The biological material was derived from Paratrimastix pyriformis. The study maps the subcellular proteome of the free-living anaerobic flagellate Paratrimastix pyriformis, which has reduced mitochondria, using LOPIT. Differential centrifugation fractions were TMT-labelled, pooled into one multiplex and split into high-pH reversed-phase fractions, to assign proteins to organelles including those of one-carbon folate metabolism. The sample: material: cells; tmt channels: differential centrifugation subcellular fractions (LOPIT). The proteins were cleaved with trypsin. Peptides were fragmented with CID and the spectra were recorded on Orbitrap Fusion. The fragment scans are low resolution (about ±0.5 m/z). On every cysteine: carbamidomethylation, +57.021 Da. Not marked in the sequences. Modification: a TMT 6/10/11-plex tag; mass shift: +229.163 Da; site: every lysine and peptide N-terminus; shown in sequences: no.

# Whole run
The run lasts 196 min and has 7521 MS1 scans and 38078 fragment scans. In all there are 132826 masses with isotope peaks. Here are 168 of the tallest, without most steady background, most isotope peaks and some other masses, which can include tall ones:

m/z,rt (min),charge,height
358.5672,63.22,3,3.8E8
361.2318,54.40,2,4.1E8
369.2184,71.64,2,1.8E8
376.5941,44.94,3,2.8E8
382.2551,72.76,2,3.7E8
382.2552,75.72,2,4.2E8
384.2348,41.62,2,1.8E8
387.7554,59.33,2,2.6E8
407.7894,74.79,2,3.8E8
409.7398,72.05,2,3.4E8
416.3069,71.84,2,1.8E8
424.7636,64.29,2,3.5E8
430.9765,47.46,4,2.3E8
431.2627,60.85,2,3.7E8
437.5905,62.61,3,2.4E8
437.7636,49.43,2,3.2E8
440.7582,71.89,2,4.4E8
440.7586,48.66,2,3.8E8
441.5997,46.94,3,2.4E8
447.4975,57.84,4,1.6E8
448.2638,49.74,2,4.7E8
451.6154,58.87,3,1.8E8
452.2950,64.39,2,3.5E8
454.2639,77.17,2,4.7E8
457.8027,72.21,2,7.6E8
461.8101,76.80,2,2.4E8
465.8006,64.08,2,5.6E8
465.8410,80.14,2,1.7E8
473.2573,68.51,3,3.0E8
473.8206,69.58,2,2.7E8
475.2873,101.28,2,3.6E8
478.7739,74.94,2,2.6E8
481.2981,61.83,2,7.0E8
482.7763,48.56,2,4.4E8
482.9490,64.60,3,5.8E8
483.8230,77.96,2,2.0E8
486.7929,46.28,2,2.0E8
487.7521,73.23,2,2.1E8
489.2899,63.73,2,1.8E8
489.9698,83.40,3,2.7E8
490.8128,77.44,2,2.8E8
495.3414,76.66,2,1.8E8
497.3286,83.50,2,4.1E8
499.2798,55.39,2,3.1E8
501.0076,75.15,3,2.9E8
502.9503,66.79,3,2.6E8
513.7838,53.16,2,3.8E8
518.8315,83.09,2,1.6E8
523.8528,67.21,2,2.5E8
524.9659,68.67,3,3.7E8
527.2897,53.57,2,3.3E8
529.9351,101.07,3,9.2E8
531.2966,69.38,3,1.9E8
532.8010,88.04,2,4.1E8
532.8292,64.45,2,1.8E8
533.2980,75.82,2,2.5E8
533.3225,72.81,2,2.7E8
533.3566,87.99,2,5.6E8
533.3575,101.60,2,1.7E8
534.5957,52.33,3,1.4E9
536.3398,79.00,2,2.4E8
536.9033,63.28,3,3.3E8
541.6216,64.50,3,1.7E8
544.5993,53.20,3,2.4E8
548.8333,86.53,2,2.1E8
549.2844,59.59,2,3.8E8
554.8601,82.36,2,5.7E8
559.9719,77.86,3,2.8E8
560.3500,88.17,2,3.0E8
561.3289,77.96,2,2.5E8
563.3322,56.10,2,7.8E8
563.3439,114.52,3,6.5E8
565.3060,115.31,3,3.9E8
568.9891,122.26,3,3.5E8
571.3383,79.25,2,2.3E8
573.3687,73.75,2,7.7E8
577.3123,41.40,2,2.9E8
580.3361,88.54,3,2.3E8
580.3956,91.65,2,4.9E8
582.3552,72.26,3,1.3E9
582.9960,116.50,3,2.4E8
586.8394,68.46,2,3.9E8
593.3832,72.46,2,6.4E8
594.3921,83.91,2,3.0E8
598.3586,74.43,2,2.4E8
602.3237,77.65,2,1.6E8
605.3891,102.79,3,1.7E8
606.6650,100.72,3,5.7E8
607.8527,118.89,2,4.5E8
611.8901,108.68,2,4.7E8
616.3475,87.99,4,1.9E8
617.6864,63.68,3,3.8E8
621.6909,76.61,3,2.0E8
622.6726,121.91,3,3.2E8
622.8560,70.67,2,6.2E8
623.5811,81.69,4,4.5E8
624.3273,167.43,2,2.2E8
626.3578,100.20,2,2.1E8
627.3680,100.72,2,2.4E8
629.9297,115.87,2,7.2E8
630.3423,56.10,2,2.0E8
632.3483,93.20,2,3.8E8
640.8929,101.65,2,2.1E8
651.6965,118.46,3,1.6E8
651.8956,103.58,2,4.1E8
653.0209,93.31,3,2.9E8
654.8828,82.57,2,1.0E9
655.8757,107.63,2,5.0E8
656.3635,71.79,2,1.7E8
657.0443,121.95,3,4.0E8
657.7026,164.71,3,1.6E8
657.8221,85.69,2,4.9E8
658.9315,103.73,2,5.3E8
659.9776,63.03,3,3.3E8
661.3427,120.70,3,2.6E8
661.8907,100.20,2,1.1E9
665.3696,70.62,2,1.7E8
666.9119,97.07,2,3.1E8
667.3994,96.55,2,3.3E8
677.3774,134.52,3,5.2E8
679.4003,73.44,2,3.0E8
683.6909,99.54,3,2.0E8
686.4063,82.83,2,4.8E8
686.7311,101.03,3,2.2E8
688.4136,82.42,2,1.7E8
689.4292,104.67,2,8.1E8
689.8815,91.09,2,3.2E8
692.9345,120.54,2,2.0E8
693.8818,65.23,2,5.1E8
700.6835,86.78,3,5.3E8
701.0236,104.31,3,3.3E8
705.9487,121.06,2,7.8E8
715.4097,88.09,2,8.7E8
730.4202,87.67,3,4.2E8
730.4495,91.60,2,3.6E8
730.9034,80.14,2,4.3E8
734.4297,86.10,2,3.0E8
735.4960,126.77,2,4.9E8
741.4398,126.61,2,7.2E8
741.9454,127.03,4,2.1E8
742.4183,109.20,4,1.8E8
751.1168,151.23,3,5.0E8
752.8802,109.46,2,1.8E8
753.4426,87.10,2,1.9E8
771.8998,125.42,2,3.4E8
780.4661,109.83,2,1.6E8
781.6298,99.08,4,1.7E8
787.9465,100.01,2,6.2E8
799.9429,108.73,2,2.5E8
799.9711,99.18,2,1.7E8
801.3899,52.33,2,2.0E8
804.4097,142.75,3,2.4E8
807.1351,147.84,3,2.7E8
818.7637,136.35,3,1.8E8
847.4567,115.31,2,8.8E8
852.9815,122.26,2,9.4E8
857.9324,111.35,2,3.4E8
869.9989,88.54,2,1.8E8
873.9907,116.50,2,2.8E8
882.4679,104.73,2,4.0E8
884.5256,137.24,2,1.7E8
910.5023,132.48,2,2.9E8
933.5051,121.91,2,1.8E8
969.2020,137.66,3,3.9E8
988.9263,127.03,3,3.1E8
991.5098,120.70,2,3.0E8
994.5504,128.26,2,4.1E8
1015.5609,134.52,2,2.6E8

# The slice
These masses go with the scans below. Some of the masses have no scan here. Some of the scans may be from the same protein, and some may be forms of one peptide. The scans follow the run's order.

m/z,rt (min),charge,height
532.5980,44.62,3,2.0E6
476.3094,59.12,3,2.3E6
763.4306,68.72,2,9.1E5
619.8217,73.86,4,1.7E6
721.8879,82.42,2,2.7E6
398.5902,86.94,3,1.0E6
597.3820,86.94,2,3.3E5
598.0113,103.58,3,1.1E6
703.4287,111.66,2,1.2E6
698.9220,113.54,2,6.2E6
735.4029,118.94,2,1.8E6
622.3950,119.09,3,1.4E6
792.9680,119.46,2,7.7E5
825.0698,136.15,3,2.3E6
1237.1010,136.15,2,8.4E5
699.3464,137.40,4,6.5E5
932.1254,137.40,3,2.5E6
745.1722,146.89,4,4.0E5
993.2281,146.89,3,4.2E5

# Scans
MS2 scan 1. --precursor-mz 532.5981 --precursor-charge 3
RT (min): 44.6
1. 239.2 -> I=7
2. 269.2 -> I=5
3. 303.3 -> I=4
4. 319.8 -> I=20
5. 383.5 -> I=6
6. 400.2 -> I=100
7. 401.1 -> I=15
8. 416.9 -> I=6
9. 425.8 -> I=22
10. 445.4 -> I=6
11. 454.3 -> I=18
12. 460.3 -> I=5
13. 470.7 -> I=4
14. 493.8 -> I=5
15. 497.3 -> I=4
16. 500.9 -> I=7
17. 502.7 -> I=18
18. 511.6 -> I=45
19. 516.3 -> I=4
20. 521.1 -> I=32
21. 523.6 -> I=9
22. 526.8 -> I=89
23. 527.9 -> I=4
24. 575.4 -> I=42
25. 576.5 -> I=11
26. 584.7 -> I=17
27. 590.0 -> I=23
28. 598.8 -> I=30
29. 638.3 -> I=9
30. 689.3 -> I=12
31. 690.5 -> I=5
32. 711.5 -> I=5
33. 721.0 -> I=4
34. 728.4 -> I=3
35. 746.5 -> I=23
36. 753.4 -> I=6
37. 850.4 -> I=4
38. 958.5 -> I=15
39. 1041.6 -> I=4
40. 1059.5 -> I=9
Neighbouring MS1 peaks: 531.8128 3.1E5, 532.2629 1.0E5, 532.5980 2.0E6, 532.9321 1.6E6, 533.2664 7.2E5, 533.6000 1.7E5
Peak assignments: 269.2 -> y5(2+) | 303.3 -> y3 | 319.8 -> y6(2+) | 400.2 -> y4 | 401.1 -> y4+i | 416.9 -> y8-H2O(2+) | 425.8 -> y8(2+) | 445.4 -> y9-H2O(2+) | 454.3 -> y9(2+) | 460.3 -> b2 | 470.7 -> b7-H2O(2+) | 511.6 -> y10(2+) | 521.1 -> b8-H2O(2+) | 526.8 -> precursor-H2O(3+) | 575.4 -> b3 | 576.5 -> b3+i | 590.0 -> b9-H2O(2+) | 598.8 -> b9(2+) | 638.3 -> y6 or b10-H2O(2+) | 689.3 -> b4 | 690.5 -> b4+i | 711.5 -> b12(2+) | 728.4 -> b5-H2O | 753.4 -> y7 | 850.4 -> y8 | 958.5 -> b7 | 1041.6 -> b8-H2O | 1059.5 -> b8
Peptide call: MVDNGPDTHPGAR - 99%
From: DNA-directed RNA polymerase subunit (PAPYR_1390, A0ABQ8USU9)

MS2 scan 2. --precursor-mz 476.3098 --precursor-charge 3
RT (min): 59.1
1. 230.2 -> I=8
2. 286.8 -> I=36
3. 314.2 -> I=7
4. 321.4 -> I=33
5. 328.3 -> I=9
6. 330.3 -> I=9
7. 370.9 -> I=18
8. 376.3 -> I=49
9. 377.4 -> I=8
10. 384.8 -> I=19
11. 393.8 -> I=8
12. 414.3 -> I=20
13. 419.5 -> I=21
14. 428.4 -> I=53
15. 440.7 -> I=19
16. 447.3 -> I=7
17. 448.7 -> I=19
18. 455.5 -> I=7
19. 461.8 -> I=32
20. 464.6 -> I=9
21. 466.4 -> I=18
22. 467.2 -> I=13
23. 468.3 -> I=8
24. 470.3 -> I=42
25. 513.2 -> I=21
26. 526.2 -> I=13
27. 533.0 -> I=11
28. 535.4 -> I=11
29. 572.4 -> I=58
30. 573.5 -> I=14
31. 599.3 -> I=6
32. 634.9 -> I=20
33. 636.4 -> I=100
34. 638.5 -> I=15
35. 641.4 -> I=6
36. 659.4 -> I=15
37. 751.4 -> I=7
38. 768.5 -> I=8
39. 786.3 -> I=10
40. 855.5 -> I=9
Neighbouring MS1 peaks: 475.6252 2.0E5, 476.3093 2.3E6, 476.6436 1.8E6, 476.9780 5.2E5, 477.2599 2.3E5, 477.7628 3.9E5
Peak assignments: 286.8 -> y3(2+) | 321.4 -> y4-H2O(2+) | 328.3 -> b4(2+) | 330.3 -> y4(2+) | 376.3 -> y1 | 377.4 -> y1+i | 384.8 -> b5(2+) | 419.5 -> b6-H2O(2+) | 428.4 -> b6(2+) | 455.5 -> a2 | 466.4 -> b2-NH3 | 470.3 -> precursor-H2O(3+) | 526.2 -> b8(2+) | 572.4 -> y3 | 573.5 -> y3+i | 641.4 -> y4-H2O | 659.4 -> y4 | 751.4 -> b5-NH3 | 768.5 -> b5 | 855.5 -> b6
Peptide call: RPTALSPVK - 99%
From: DNA-directed RNA polymerase subunit (PAPYR_1390, A0ABQ8USU9)

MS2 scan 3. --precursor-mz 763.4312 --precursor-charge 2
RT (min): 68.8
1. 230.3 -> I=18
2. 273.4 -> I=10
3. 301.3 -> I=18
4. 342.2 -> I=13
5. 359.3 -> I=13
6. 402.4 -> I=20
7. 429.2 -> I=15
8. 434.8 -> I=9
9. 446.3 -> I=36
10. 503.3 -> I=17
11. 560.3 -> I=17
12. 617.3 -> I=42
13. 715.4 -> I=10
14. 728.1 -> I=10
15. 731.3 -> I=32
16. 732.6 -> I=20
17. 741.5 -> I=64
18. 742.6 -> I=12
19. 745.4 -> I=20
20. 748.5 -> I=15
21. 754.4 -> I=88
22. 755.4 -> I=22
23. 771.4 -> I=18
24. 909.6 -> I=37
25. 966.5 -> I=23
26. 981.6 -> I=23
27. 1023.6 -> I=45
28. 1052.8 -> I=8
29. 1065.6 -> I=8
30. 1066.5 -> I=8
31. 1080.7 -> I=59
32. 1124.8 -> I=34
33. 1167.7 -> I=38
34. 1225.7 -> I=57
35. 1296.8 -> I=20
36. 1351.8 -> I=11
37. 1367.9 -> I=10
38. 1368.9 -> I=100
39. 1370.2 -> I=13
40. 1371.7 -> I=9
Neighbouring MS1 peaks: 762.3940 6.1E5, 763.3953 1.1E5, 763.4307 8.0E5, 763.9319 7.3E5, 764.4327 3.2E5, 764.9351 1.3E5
Peak assignments: 273.4 -> a1 | 301.3 -> b1 | 342.2 -> y3-NH3 | 359.3 -> y3 | 402.4 -> b2 | 429.2 -> y4-NH3 | 446.3 -> y4 | 503.3 -> b3 | 560.3 -> b4 | 617.3 -> b5 | 754.4 -> precursor-H2O(2+) | 771.4 -> b7 | 909.6 -> y9 | 966.5 -> y10 | 981.6 -> b9 | 1023.6 -> y11 | 1080.7 -> b10 | 1124.8 -> y12 | 1167.7 -> b11 | 1225.7 -> y13 | 1351.8 -> b13
Peptide call: ATTGGPGPLVSPSR - 99%
From: Uncharacterized protein (PAPYR_5601, A0ABQ8UK89)

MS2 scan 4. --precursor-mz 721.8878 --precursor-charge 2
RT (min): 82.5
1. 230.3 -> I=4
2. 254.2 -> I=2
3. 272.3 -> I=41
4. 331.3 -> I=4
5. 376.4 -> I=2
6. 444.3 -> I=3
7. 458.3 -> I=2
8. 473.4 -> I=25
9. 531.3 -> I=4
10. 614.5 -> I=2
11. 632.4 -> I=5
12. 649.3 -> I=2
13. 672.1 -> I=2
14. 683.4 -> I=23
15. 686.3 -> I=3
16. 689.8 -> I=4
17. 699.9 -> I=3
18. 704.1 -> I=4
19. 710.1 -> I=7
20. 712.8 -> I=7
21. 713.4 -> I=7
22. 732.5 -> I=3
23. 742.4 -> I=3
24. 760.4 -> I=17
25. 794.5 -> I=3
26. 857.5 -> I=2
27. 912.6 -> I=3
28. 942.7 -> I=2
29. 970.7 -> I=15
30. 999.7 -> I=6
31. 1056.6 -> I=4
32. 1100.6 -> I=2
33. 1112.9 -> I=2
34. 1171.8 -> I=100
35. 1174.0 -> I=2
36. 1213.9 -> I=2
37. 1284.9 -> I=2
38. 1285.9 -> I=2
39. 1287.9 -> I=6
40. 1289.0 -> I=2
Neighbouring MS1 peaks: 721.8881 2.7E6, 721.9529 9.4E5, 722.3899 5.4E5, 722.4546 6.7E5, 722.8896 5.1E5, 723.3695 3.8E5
Peak assignments: 254.2 -> y2-H2O | 272.3 -> y2 | 331.3 -> a1 | 458.3 -> b2 | 686.3 -> b4 | 1056.6 -> b7 | 1171.8 -> b8
Peptide call: EVVEQLEDPR - 80%
From: DNA-directed RNA polymerase subunit (PAPYR_1390, A0ABQ8USU9), if the peptide is right

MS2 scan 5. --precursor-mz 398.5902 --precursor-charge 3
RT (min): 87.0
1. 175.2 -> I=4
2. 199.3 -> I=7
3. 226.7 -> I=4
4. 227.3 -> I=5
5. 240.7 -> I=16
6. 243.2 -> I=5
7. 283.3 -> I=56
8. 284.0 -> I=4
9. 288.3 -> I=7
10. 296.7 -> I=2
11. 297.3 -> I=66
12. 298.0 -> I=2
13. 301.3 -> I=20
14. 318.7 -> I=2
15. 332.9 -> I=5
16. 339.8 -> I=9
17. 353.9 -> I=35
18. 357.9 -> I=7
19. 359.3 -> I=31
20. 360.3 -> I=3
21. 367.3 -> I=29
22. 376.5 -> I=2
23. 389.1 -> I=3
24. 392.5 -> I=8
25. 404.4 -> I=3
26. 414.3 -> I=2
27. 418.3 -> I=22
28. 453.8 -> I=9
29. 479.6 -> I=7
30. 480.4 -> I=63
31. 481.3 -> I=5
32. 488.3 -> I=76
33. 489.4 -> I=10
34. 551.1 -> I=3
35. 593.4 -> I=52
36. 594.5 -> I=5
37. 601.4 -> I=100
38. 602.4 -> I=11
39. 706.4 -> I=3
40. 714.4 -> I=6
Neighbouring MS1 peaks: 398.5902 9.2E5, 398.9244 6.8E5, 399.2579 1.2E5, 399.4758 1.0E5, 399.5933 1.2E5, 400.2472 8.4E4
Peak assignments: 175.2 -> y1 | 240.7 -> b2(2+) | 288.3 -> y2 | 297.3 -> b3(2+) | 301.3 -> y5(2+) | 353.9 -> b4(2+) | 357.9 -> y6(2+) | 359.3 -> y3 | 360.3 -> y3+i | 367.3 -> b1 | 414.3 -> y7(2+) | 418.3 -> b5(2+) | 453.8 -> b6(2+) | 480.4 -> b2 | 481.3 -> b2+i | 488.3 -> y4 | 489.4 -> y4+i | 593.4 -> b3 | 594.5 -> b3+i | 601.4 -> y5 | 602.4 -> y5+i
Peptide call: HLLLEALR - 99%
From: ER lumen protein-retaining receptor (PAPYR_10875, A0ABQ8U4Z8)

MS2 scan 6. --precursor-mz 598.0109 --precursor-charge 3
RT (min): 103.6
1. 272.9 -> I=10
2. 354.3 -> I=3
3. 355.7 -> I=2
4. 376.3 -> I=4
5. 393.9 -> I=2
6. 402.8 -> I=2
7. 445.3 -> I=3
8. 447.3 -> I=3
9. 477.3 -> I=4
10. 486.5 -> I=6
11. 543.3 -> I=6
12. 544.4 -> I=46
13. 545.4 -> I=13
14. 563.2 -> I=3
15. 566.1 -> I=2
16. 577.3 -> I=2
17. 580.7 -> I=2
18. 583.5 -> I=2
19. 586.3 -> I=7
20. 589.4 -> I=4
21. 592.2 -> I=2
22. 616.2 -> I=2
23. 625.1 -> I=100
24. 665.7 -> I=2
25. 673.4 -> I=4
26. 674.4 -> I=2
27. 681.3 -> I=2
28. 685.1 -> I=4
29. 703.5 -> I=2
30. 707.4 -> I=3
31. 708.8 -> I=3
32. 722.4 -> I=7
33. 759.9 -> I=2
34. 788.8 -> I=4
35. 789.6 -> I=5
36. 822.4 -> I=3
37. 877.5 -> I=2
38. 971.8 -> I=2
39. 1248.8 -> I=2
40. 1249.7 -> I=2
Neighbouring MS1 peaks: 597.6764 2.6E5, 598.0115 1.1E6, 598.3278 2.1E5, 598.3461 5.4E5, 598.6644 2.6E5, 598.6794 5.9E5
Peak assignments: 272.9 -> y3(2+) | 354.3 -> y4(2+) | 376.3 -> y1 | 447.3 -> y2 | 477.3 -> b7-H2O(2+) | 543.3 -> b8(2+) | 544.4 -> y3 | 625.1 -> b9(2+) | 707.4 -> y4 | 708.8 -> b11(2+) | 1248.8 -> b9
Peptide call: MLAQLGQNYPAK - 99%
From: phenylalanine--tRNA ligase (PAPYR_1320, A0ABQ8UX44)

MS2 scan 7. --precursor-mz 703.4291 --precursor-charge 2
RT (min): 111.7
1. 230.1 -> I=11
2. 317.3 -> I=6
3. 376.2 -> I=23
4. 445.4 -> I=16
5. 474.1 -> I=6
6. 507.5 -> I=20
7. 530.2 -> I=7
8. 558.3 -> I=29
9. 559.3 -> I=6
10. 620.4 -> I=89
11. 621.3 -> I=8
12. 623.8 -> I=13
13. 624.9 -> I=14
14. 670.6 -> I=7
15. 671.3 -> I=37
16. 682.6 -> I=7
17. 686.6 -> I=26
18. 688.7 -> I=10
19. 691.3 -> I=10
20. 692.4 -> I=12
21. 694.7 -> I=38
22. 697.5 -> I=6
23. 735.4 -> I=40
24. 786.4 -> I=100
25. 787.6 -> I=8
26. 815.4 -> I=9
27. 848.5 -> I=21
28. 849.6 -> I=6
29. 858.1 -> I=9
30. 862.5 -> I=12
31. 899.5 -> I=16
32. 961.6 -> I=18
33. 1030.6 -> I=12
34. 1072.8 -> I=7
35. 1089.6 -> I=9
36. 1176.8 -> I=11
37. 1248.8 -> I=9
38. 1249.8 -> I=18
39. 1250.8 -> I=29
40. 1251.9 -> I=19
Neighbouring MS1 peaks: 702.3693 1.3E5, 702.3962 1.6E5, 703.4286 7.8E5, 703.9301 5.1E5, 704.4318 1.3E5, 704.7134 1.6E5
Peak assignments: 317.3 -> b1 | 376.2 -> y1 | 445.4 -> b2 | 507.5 -> y2 | 530.2 -> a3 | 558.3 -> b3 | 559.3 -> b3+i | 620.4 -> y3 | 621.3 -> y3+i | 671.3 -> b4 | 694.7 -> precursor-H2O(2+) | 735.4 -> y4 | 786.4 -> b5 | 848.5 -> y5 | 849.6 -> y5+i | 899.5 -> b6 | 961.6 -> y6 | 1030.6 -> b7 | 1089.6 -> y7
Peptide call: SQLIDIMK - 99%
From: Pre-mRNA-splicing factor ATP-dependent RNA helicase PRP16 (PAPYR_1187, A0ABQ8USB2)

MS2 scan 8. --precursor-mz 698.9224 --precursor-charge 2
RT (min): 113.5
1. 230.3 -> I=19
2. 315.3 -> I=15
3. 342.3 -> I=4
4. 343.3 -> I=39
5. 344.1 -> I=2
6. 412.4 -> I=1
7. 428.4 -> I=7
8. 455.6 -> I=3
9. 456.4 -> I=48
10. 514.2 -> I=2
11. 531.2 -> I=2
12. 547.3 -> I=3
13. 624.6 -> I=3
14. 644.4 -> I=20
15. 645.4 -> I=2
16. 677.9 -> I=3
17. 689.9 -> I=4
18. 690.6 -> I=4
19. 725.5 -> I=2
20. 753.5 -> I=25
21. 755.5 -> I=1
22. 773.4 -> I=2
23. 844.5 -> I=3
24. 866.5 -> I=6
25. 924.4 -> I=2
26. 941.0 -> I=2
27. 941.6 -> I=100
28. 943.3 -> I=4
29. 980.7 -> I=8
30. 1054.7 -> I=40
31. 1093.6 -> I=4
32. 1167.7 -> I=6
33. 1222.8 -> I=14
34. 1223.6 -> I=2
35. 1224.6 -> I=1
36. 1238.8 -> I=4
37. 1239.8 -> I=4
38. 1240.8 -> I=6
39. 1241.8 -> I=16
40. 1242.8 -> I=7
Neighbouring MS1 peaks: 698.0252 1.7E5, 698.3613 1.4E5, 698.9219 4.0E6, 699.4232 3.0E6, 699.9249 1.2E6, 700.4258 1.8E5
Peak assignments: 315.3 -> a1 | 343.3 -> b1 | 428.4 -> a2 | 456.4 -> b2 | 624.6 -> b4 | 644.4 -> y5 | 645.4 -> y5+i | 689.9 -> precursor-H2O(2+) | 753.5 -> b5 | 844.5 -> y7 | 866.5 -> b6 | 941.6 -> y8 | 980.7 -> b7 | 1054.7 -> y9 | 1093.6 -> b8 | 1222.8 -> b9
Peptide call: IIPAEINLER - 99%
From: DNA-directed RNA polymerase subunit (PAPYR_1390, A0ABQ8USU9)

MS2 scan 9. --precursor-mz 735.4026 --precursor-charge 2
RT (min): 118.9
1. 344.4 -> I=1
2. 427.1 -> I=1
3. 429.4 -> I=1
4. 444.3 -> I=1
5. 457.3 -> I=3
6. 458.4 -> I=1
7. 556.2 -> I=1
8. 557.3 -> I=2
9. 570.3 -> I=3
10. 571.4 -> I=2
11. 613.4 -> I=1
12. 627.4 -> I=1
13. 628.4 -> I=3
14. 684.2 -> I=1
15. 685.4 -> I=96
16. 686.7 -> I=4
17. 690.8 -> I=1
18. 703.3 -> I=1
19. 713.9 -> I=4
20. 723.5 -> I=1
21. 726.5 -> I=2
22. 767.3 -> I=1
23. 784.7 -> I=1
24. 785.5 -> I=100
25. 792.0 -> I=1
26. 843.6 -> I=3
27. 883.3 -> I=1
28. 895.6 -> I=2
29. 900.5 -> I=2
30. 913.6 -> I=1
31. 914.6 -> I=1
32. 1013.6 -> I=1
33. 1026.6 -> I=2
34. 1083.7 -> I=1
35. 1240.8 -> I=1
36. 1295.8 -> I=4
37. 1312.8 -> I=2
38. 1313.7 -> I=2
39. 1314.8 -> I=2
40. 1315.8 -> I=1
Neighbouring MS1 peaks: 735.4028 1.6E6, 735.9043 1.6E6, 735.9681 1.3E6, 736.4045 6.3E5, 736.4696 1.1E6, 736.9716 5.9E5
Peak assignments: 457.3 -> b3 | 458.4 -> b3+i | 570.3 -> b4 | 685.4 -> b5 | 785.5 -> y7 | 895.6 -> b7 | 900.5 -> y8 | 1026.6 -> b8 | 1083.7 -> b9 | 1295.8 -> b11
Peptide call: GGLLDPLMGPDR - 99%
From: DNA-directed RNA polymerase subunit (PAPYR_1390, A0ABQ8USU9)

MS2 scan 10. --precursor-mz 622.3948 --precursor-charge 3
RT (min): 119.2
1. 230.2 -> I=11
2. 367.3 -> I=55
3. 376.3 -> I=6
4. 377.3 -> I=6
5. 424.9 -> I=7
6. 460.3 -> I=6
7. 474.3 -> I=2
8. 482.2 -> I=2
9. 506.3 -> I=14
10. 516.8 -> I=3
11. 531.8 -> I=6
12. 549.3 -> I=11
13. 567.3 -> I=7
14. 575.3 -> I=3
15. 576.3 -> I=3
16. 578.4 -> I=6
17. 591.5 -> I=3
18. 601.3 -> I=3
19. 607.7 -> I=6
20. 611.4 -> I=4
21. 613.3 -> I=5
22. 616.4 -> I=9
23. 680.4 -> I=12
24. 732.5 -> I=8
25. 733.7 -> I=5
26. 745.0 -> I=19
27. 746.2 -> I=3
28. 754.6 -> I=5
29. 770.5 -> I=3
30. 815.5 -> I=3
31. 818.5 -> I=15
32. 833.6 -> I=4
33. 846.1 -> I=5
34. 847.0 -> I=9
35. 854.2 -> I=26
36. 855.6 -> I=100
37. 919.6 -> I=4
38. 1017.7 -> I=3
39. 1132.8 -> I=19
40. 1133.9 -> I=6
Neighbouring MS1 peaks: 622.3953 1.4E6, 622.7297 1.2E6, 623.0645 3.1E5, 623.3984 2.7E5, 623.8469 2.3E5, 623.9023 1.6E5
Peak assignments: 376.3 -> y1 | 377.3 -> b1 | 424.9 -> y3(2+) | 460.3 -> y4(2+) | 506.3 -> b2 | 591.5 -> a3 | 680.4 -> y8(2+) | 732.5 -> b4 | 745.0 -> y9(2+) | 833.6 -> b5 | 919.6 -> y4 | 1017.7 -> b7 | 1132.8 -> b8
Peptide call: FEILTLADKK - 99%
From: DNA-directed RNA polymerase subunit (PAPYR_1390, A0ABQ8USU9)

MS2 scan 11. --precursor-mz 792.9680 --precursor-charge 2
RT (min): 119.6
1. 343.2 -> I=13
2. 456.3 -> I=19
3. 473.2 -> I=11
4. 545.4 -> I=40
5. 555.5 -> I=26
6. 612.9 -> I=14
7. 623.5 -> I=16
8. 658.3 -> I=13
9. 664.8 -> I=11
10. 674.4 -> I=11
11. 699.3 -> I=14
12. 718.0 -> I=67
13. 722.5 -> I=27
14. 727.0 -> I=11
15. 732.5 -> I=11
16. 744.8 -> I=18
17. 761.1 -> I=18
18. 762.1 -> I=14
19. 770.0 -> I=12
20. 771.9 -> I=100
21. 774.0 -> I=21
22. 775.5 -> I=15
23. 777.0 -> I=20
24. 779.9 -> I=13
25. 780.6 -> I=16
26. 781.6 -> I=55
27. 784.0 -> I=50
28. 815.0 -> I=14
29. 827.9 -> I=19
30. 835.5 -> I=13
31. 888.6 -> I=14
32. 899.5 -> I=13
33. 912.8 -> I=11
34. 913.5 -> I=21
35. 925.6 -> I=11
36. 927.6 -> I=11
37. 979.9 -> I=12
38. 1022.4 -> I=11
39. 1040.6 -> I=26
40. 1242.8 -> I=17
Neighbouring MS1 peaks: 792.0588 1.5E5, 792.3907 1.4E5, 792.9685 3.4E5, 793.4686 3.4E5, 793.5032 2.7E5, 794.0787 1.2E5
Peak assignments: 343.2 -> b1 | 545.4 -> b3 | 658.3 -> b4 | 771.9 -> b5 | 784.0 -> precursor-H2O(2+) | 899.5 -> b6 | 927.6 -> y8 | 1040.6 -> y9 | 1242.8 -> y11
Peptide call: LSDIIQANNLVR - 90%
From: DNA-directed RNA polymerase subunit (PAPYR_1390, A0ABQ8USU9)

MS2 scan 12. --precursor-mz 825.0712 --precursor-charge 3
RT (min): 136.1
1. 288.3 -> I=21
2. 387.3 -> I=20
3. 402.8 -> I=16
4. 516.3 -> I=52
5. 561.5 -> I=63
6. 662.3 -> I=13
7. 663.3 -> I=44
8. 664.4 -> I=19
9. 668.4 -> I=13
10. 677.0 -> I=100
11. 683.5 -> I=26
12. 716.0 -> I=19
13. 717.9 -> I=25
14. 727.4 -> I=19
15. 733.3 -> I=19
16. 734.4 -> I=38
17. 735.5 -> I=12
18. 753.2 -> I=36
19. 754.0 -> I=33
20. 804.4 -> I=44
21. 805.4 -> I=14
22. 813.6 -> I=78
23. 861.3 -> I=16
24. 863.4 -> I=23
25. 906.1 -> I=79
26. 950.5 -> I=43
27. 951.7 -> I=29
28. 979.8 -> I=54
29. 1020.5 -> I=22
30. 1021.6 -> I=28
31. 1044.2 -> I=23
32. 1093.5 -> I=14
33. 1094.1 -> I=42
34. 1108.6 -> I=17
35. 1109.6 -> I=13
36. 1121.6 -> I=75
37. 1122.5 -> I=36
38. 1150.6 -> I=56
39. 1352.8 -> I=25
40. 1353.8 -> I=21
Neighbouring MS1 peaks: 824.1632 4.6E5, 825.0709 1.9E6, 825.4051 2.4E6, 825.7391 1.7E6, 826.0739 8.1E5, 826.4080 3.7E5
Peak assignments: 288.3 -> y2 | 387.3 -> y3 | 402.8 -> b6(2+) | 516.3 -> y4 | 561.5 -> b9(2+) | 662.3 -> b4 | 663.3 -> y5 | 664.4 -> y5+i | 677.0 -> y12(2+) | 683.5 -> b11(2+) | 717.9 -> b12-H2O(2+) | 733.3 -> b5 | 734.4 -> y6 | 735.5 -> y6+i | 804.4 -> b6 | 805.4 -> b6+i | 863.4 -> y7 | 906.1 -> b16(2+) | 950.5 -> y8 | 979.8 -> b17(2+) | 1020.5 -> b8 | 1021.6 -> y9 | 1044.2 -> b18(2+) | 1093.5 -> b19(2+) or a9 | 1108.6 -> y10 | 1109.6 -> y10+i | 1121.6 -> b9 | 1122.5 -> b9+i | 1352.8 -> y12 | 1353.8 -> y12+i
Peptide call: SDTEAATDTPFSASEAFEVLR - 99%
From: DNA-directed RNA polymerase subunit (PAPYR_1390, A0ABQ8USU9)

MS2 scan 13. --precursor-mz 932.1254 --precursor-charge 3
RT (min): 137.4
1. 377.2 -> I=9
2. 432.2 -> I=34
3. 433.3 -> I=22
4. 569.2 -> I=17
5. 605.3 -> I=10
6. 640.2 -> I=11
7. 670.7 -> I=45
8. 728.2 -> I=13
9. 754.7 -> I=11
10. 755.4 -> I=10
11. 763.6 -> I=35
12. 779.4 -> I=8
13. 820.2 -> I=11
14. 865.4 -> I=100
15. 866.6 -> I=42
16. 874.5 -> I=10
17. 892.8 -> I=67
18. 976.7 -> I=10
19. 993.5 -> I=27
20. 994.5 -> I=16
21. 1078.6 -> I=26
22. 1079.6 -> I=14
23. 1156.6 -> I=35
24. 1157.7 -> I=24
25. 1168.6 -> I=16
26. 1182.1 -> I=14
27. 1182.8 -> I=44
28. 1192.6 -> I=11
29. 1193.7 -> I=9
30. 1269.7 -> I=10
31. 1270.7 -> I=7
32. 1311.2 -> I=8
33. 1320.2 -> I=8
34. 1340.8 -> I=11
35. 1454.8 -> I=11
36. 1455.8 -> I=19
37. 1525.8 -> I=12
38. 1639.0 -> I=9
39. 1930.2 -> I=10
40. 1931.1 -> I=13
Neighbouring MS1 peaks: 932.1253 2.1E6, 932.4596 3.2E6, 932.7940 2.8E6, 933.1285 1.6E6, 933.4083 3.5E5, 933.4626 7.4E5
Peak assignments: 377.2 -> b1 | 432.2 -> y3 | 569.2 -> y4 | 605.3 -> b3 | 640.2 -> y5 | 670.7 -> y11(2+) | 728.2 -> b10(2+) or y12(2+) | 754.7 -> b11-H2O(2+) | 763.6 -> b11(2+) | 779.4 -> b5 | 820.2 -> b12(2+) | 865.4 -> y7 | 866.6 -> y7+i | 874.5 -> b6-H2O | 892.8 -> b13-H2O(2+) or b6 | 993.5 -> y8 | 994.5 -> y8+i | 1078.6 -> b7 | 1079.6 -> b7+i | 1156.6 -> y9 | 1157.7 -> y9+i | 1182.1 -> b18(2+) | 1192.6 -> b8 | 1193.7 -> b8+i | 1269.7 -> y10 | 1270.7 -> y10+i | 1340.8 -> y11 | 1454.8 -> b10 | 1455.8 -> y12 | 1525.8 -> b11 | 1639.0 -> b12 | 1930.2 -> b14 | 1931.1 -> b14+i
Peptide call: FVESSLWNFDALYQPQAHPCR - 99%
From: phenylalanine--tRNA ligase (PAPYR_1320, A0ABQ8UX44)

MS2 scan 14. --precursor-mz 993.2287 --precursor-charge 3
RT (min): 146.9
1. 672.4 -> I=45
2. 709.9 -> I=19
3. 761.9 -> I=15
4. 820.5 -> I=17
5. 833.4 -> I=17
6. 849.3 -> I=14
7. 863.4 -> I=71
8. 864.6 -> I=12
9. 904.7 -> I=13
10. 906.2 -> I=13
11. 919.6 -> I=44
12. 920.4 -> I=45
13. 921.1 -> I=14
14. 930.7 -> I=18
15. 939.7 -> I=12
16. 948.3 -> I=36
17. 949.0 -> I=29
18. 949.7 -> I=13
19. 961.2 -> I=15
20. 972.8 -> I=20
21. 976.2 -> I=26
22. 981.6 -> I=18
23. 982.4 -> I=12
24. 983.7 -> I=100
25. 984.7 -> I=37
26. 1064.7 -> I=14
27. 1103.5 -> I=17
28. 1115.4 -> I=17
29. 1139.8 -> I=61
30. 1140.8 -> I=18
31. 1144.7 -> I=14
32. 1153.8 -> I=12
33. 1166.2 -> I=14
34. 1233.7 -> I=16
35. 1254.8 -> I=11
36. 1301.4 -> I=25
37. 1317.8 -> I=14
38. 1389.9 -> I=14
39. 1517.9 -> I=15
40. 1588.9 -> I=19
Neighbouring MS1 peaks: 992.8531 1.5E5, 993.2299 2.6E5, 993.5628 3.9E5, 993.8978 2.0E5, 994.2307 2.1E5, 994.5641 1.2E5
Peak assignments: 672.4 -> y4 | 820.5 -> b6 | 863.4 -> b14(2+) | 919.6 -> b7 | 920.4 -> b15(2+) | 939.7 -> b16-H2O(2+) | 948.3 -> b16(2+) | 983.7 -> y7 | 984.7 -> y7+i | 1064.7 -> y8-H2O | 1103.5 -> b19(2+) | 1115.4 -> y19(2+) | 1139.8 -> y9 | 1140.8 -> y9+i | 1144.7 -> b20-H2O(2+) | 1153.8 -> b20(2+) | 1233.7 -> b9 | 1389.9 -> y11 | 1517.9 -> b12 | 1588.9 -> b13
Peptide call: SDFGLAVWQQGVAHLGVPLTPQAK - 99%
From: ER lumen protein-retaining receptor (PAPYR_10875, A0ABQ8U4Z8)

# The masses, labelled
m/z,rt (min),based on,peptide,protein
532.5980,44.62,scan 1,MVDNGPDTHPGAR,DNA-directed RNA polymerase subunit (A0ABQ8USU9)
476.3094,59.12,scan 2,RPTALSPVK,DNA-directed RNA polymerase subunit (A0ABQ8USU9)
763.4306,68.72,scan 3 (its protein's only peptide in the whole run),ATTGGPGPLVSPSR,Uncharacterized protein (A0ABQ8UK89) (rests on one peptide)
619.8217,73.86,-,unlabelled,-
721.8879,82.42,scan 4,EVVEQLEDPR (uncertain),"DNA-directed RNA polymerase subunit (A0ABQ8USU9), if the peptide is right"
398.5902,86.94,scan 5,HLLLEALR,ER lumen protein-retaining receptor (A0ABQ8U4Z8)
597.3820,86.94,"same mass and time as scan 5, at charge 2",HLLLEALR,ER lumen protein-retaining receptor (A0ABQ8U4Z8)
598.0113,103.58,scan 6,MLAQLGQNYPAK,phenylalanine--tRNA ligase (A0ABQ8UX44)
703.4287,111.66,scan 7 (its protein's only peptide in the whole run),SQLIDIMK,Pre-mRNA-splicing factor ATP-dependent RNA helicase PRP16 (A0ABQ8USB2) (rests on one peptide)
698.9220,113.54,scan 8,IIPAEINLER,DNA-directed RNA polymerase subunit (A0ABQ8USU9)
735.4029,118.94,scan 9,GGLLDPLMGPDR,DNA-directed RNA polymerase subunit (A0ABQ8USU9)
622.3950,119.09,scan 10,FEILTLADKK,DNA-directed RNA polymerase subunit (A0ABQ8USU9)
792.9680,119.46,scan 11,LSDIIQANNLVR,DNA-directed RNA polymerase subunit (A0ABQ8USU9)
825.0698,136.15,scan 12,SDTEAATDTPFSASEAFEVLR,DNA-directed RNA polymerase subunit (A0ABQ8USU9)
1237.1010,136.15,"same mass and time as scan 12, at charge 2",SDTEAATDTPFSASEAFEVLR,DNA-directed RNA polymerase subunit (A0ABQ8USU9)
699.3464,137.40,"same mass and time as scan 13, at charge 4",FVESSLWNFDALYQPQAHPCR,phenylalanine--tRNA ligase (A0ABQ8UX44)
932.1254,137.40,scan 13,FVESSLWNFDALYQPQAHPCR,phenylalanine--tRNA ligase (A0ABQ8UX44)
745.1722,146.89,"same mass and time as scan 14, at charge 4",SDFGLAVWQQGVAHLGVPLTPQAK,ER lumen protein-retaining receptor (A0ABQ8U4Z8)
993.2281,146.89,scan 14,SDFGLAVWQQGVAHLGVPLTPQAK,ER lumen protein-retaining receptor (A0ABQ8U4Z8)

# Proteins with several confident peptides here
- Scans 1, 2, 8, 9, 10, 11 and 12: 7 peptides of DNA-directed RNA polymerase subunit (PAPYR_1390, A0ABQ8USU9). These scans cover residues 47-58, 203-223, 277-288, 402-414, 593-602, 906-915 and 1013-1021 of its 1816 residues. Scan 4 may belong here too.
- Scans 5 and 14: 2 peptides of ER lumen protein-retaining receptor (PAPYR_10875, A0ABQ8U4Z8). These scans cover residues 335-342 and 385-408 of its 445 residues.
- Scans 6 and 13: 2 peptides of phenylalanine--tRNA ligase (PAPYR_1320, A0ABQ8UX44). These scans cover residues 258-278 and 342-353 of its 504 residues.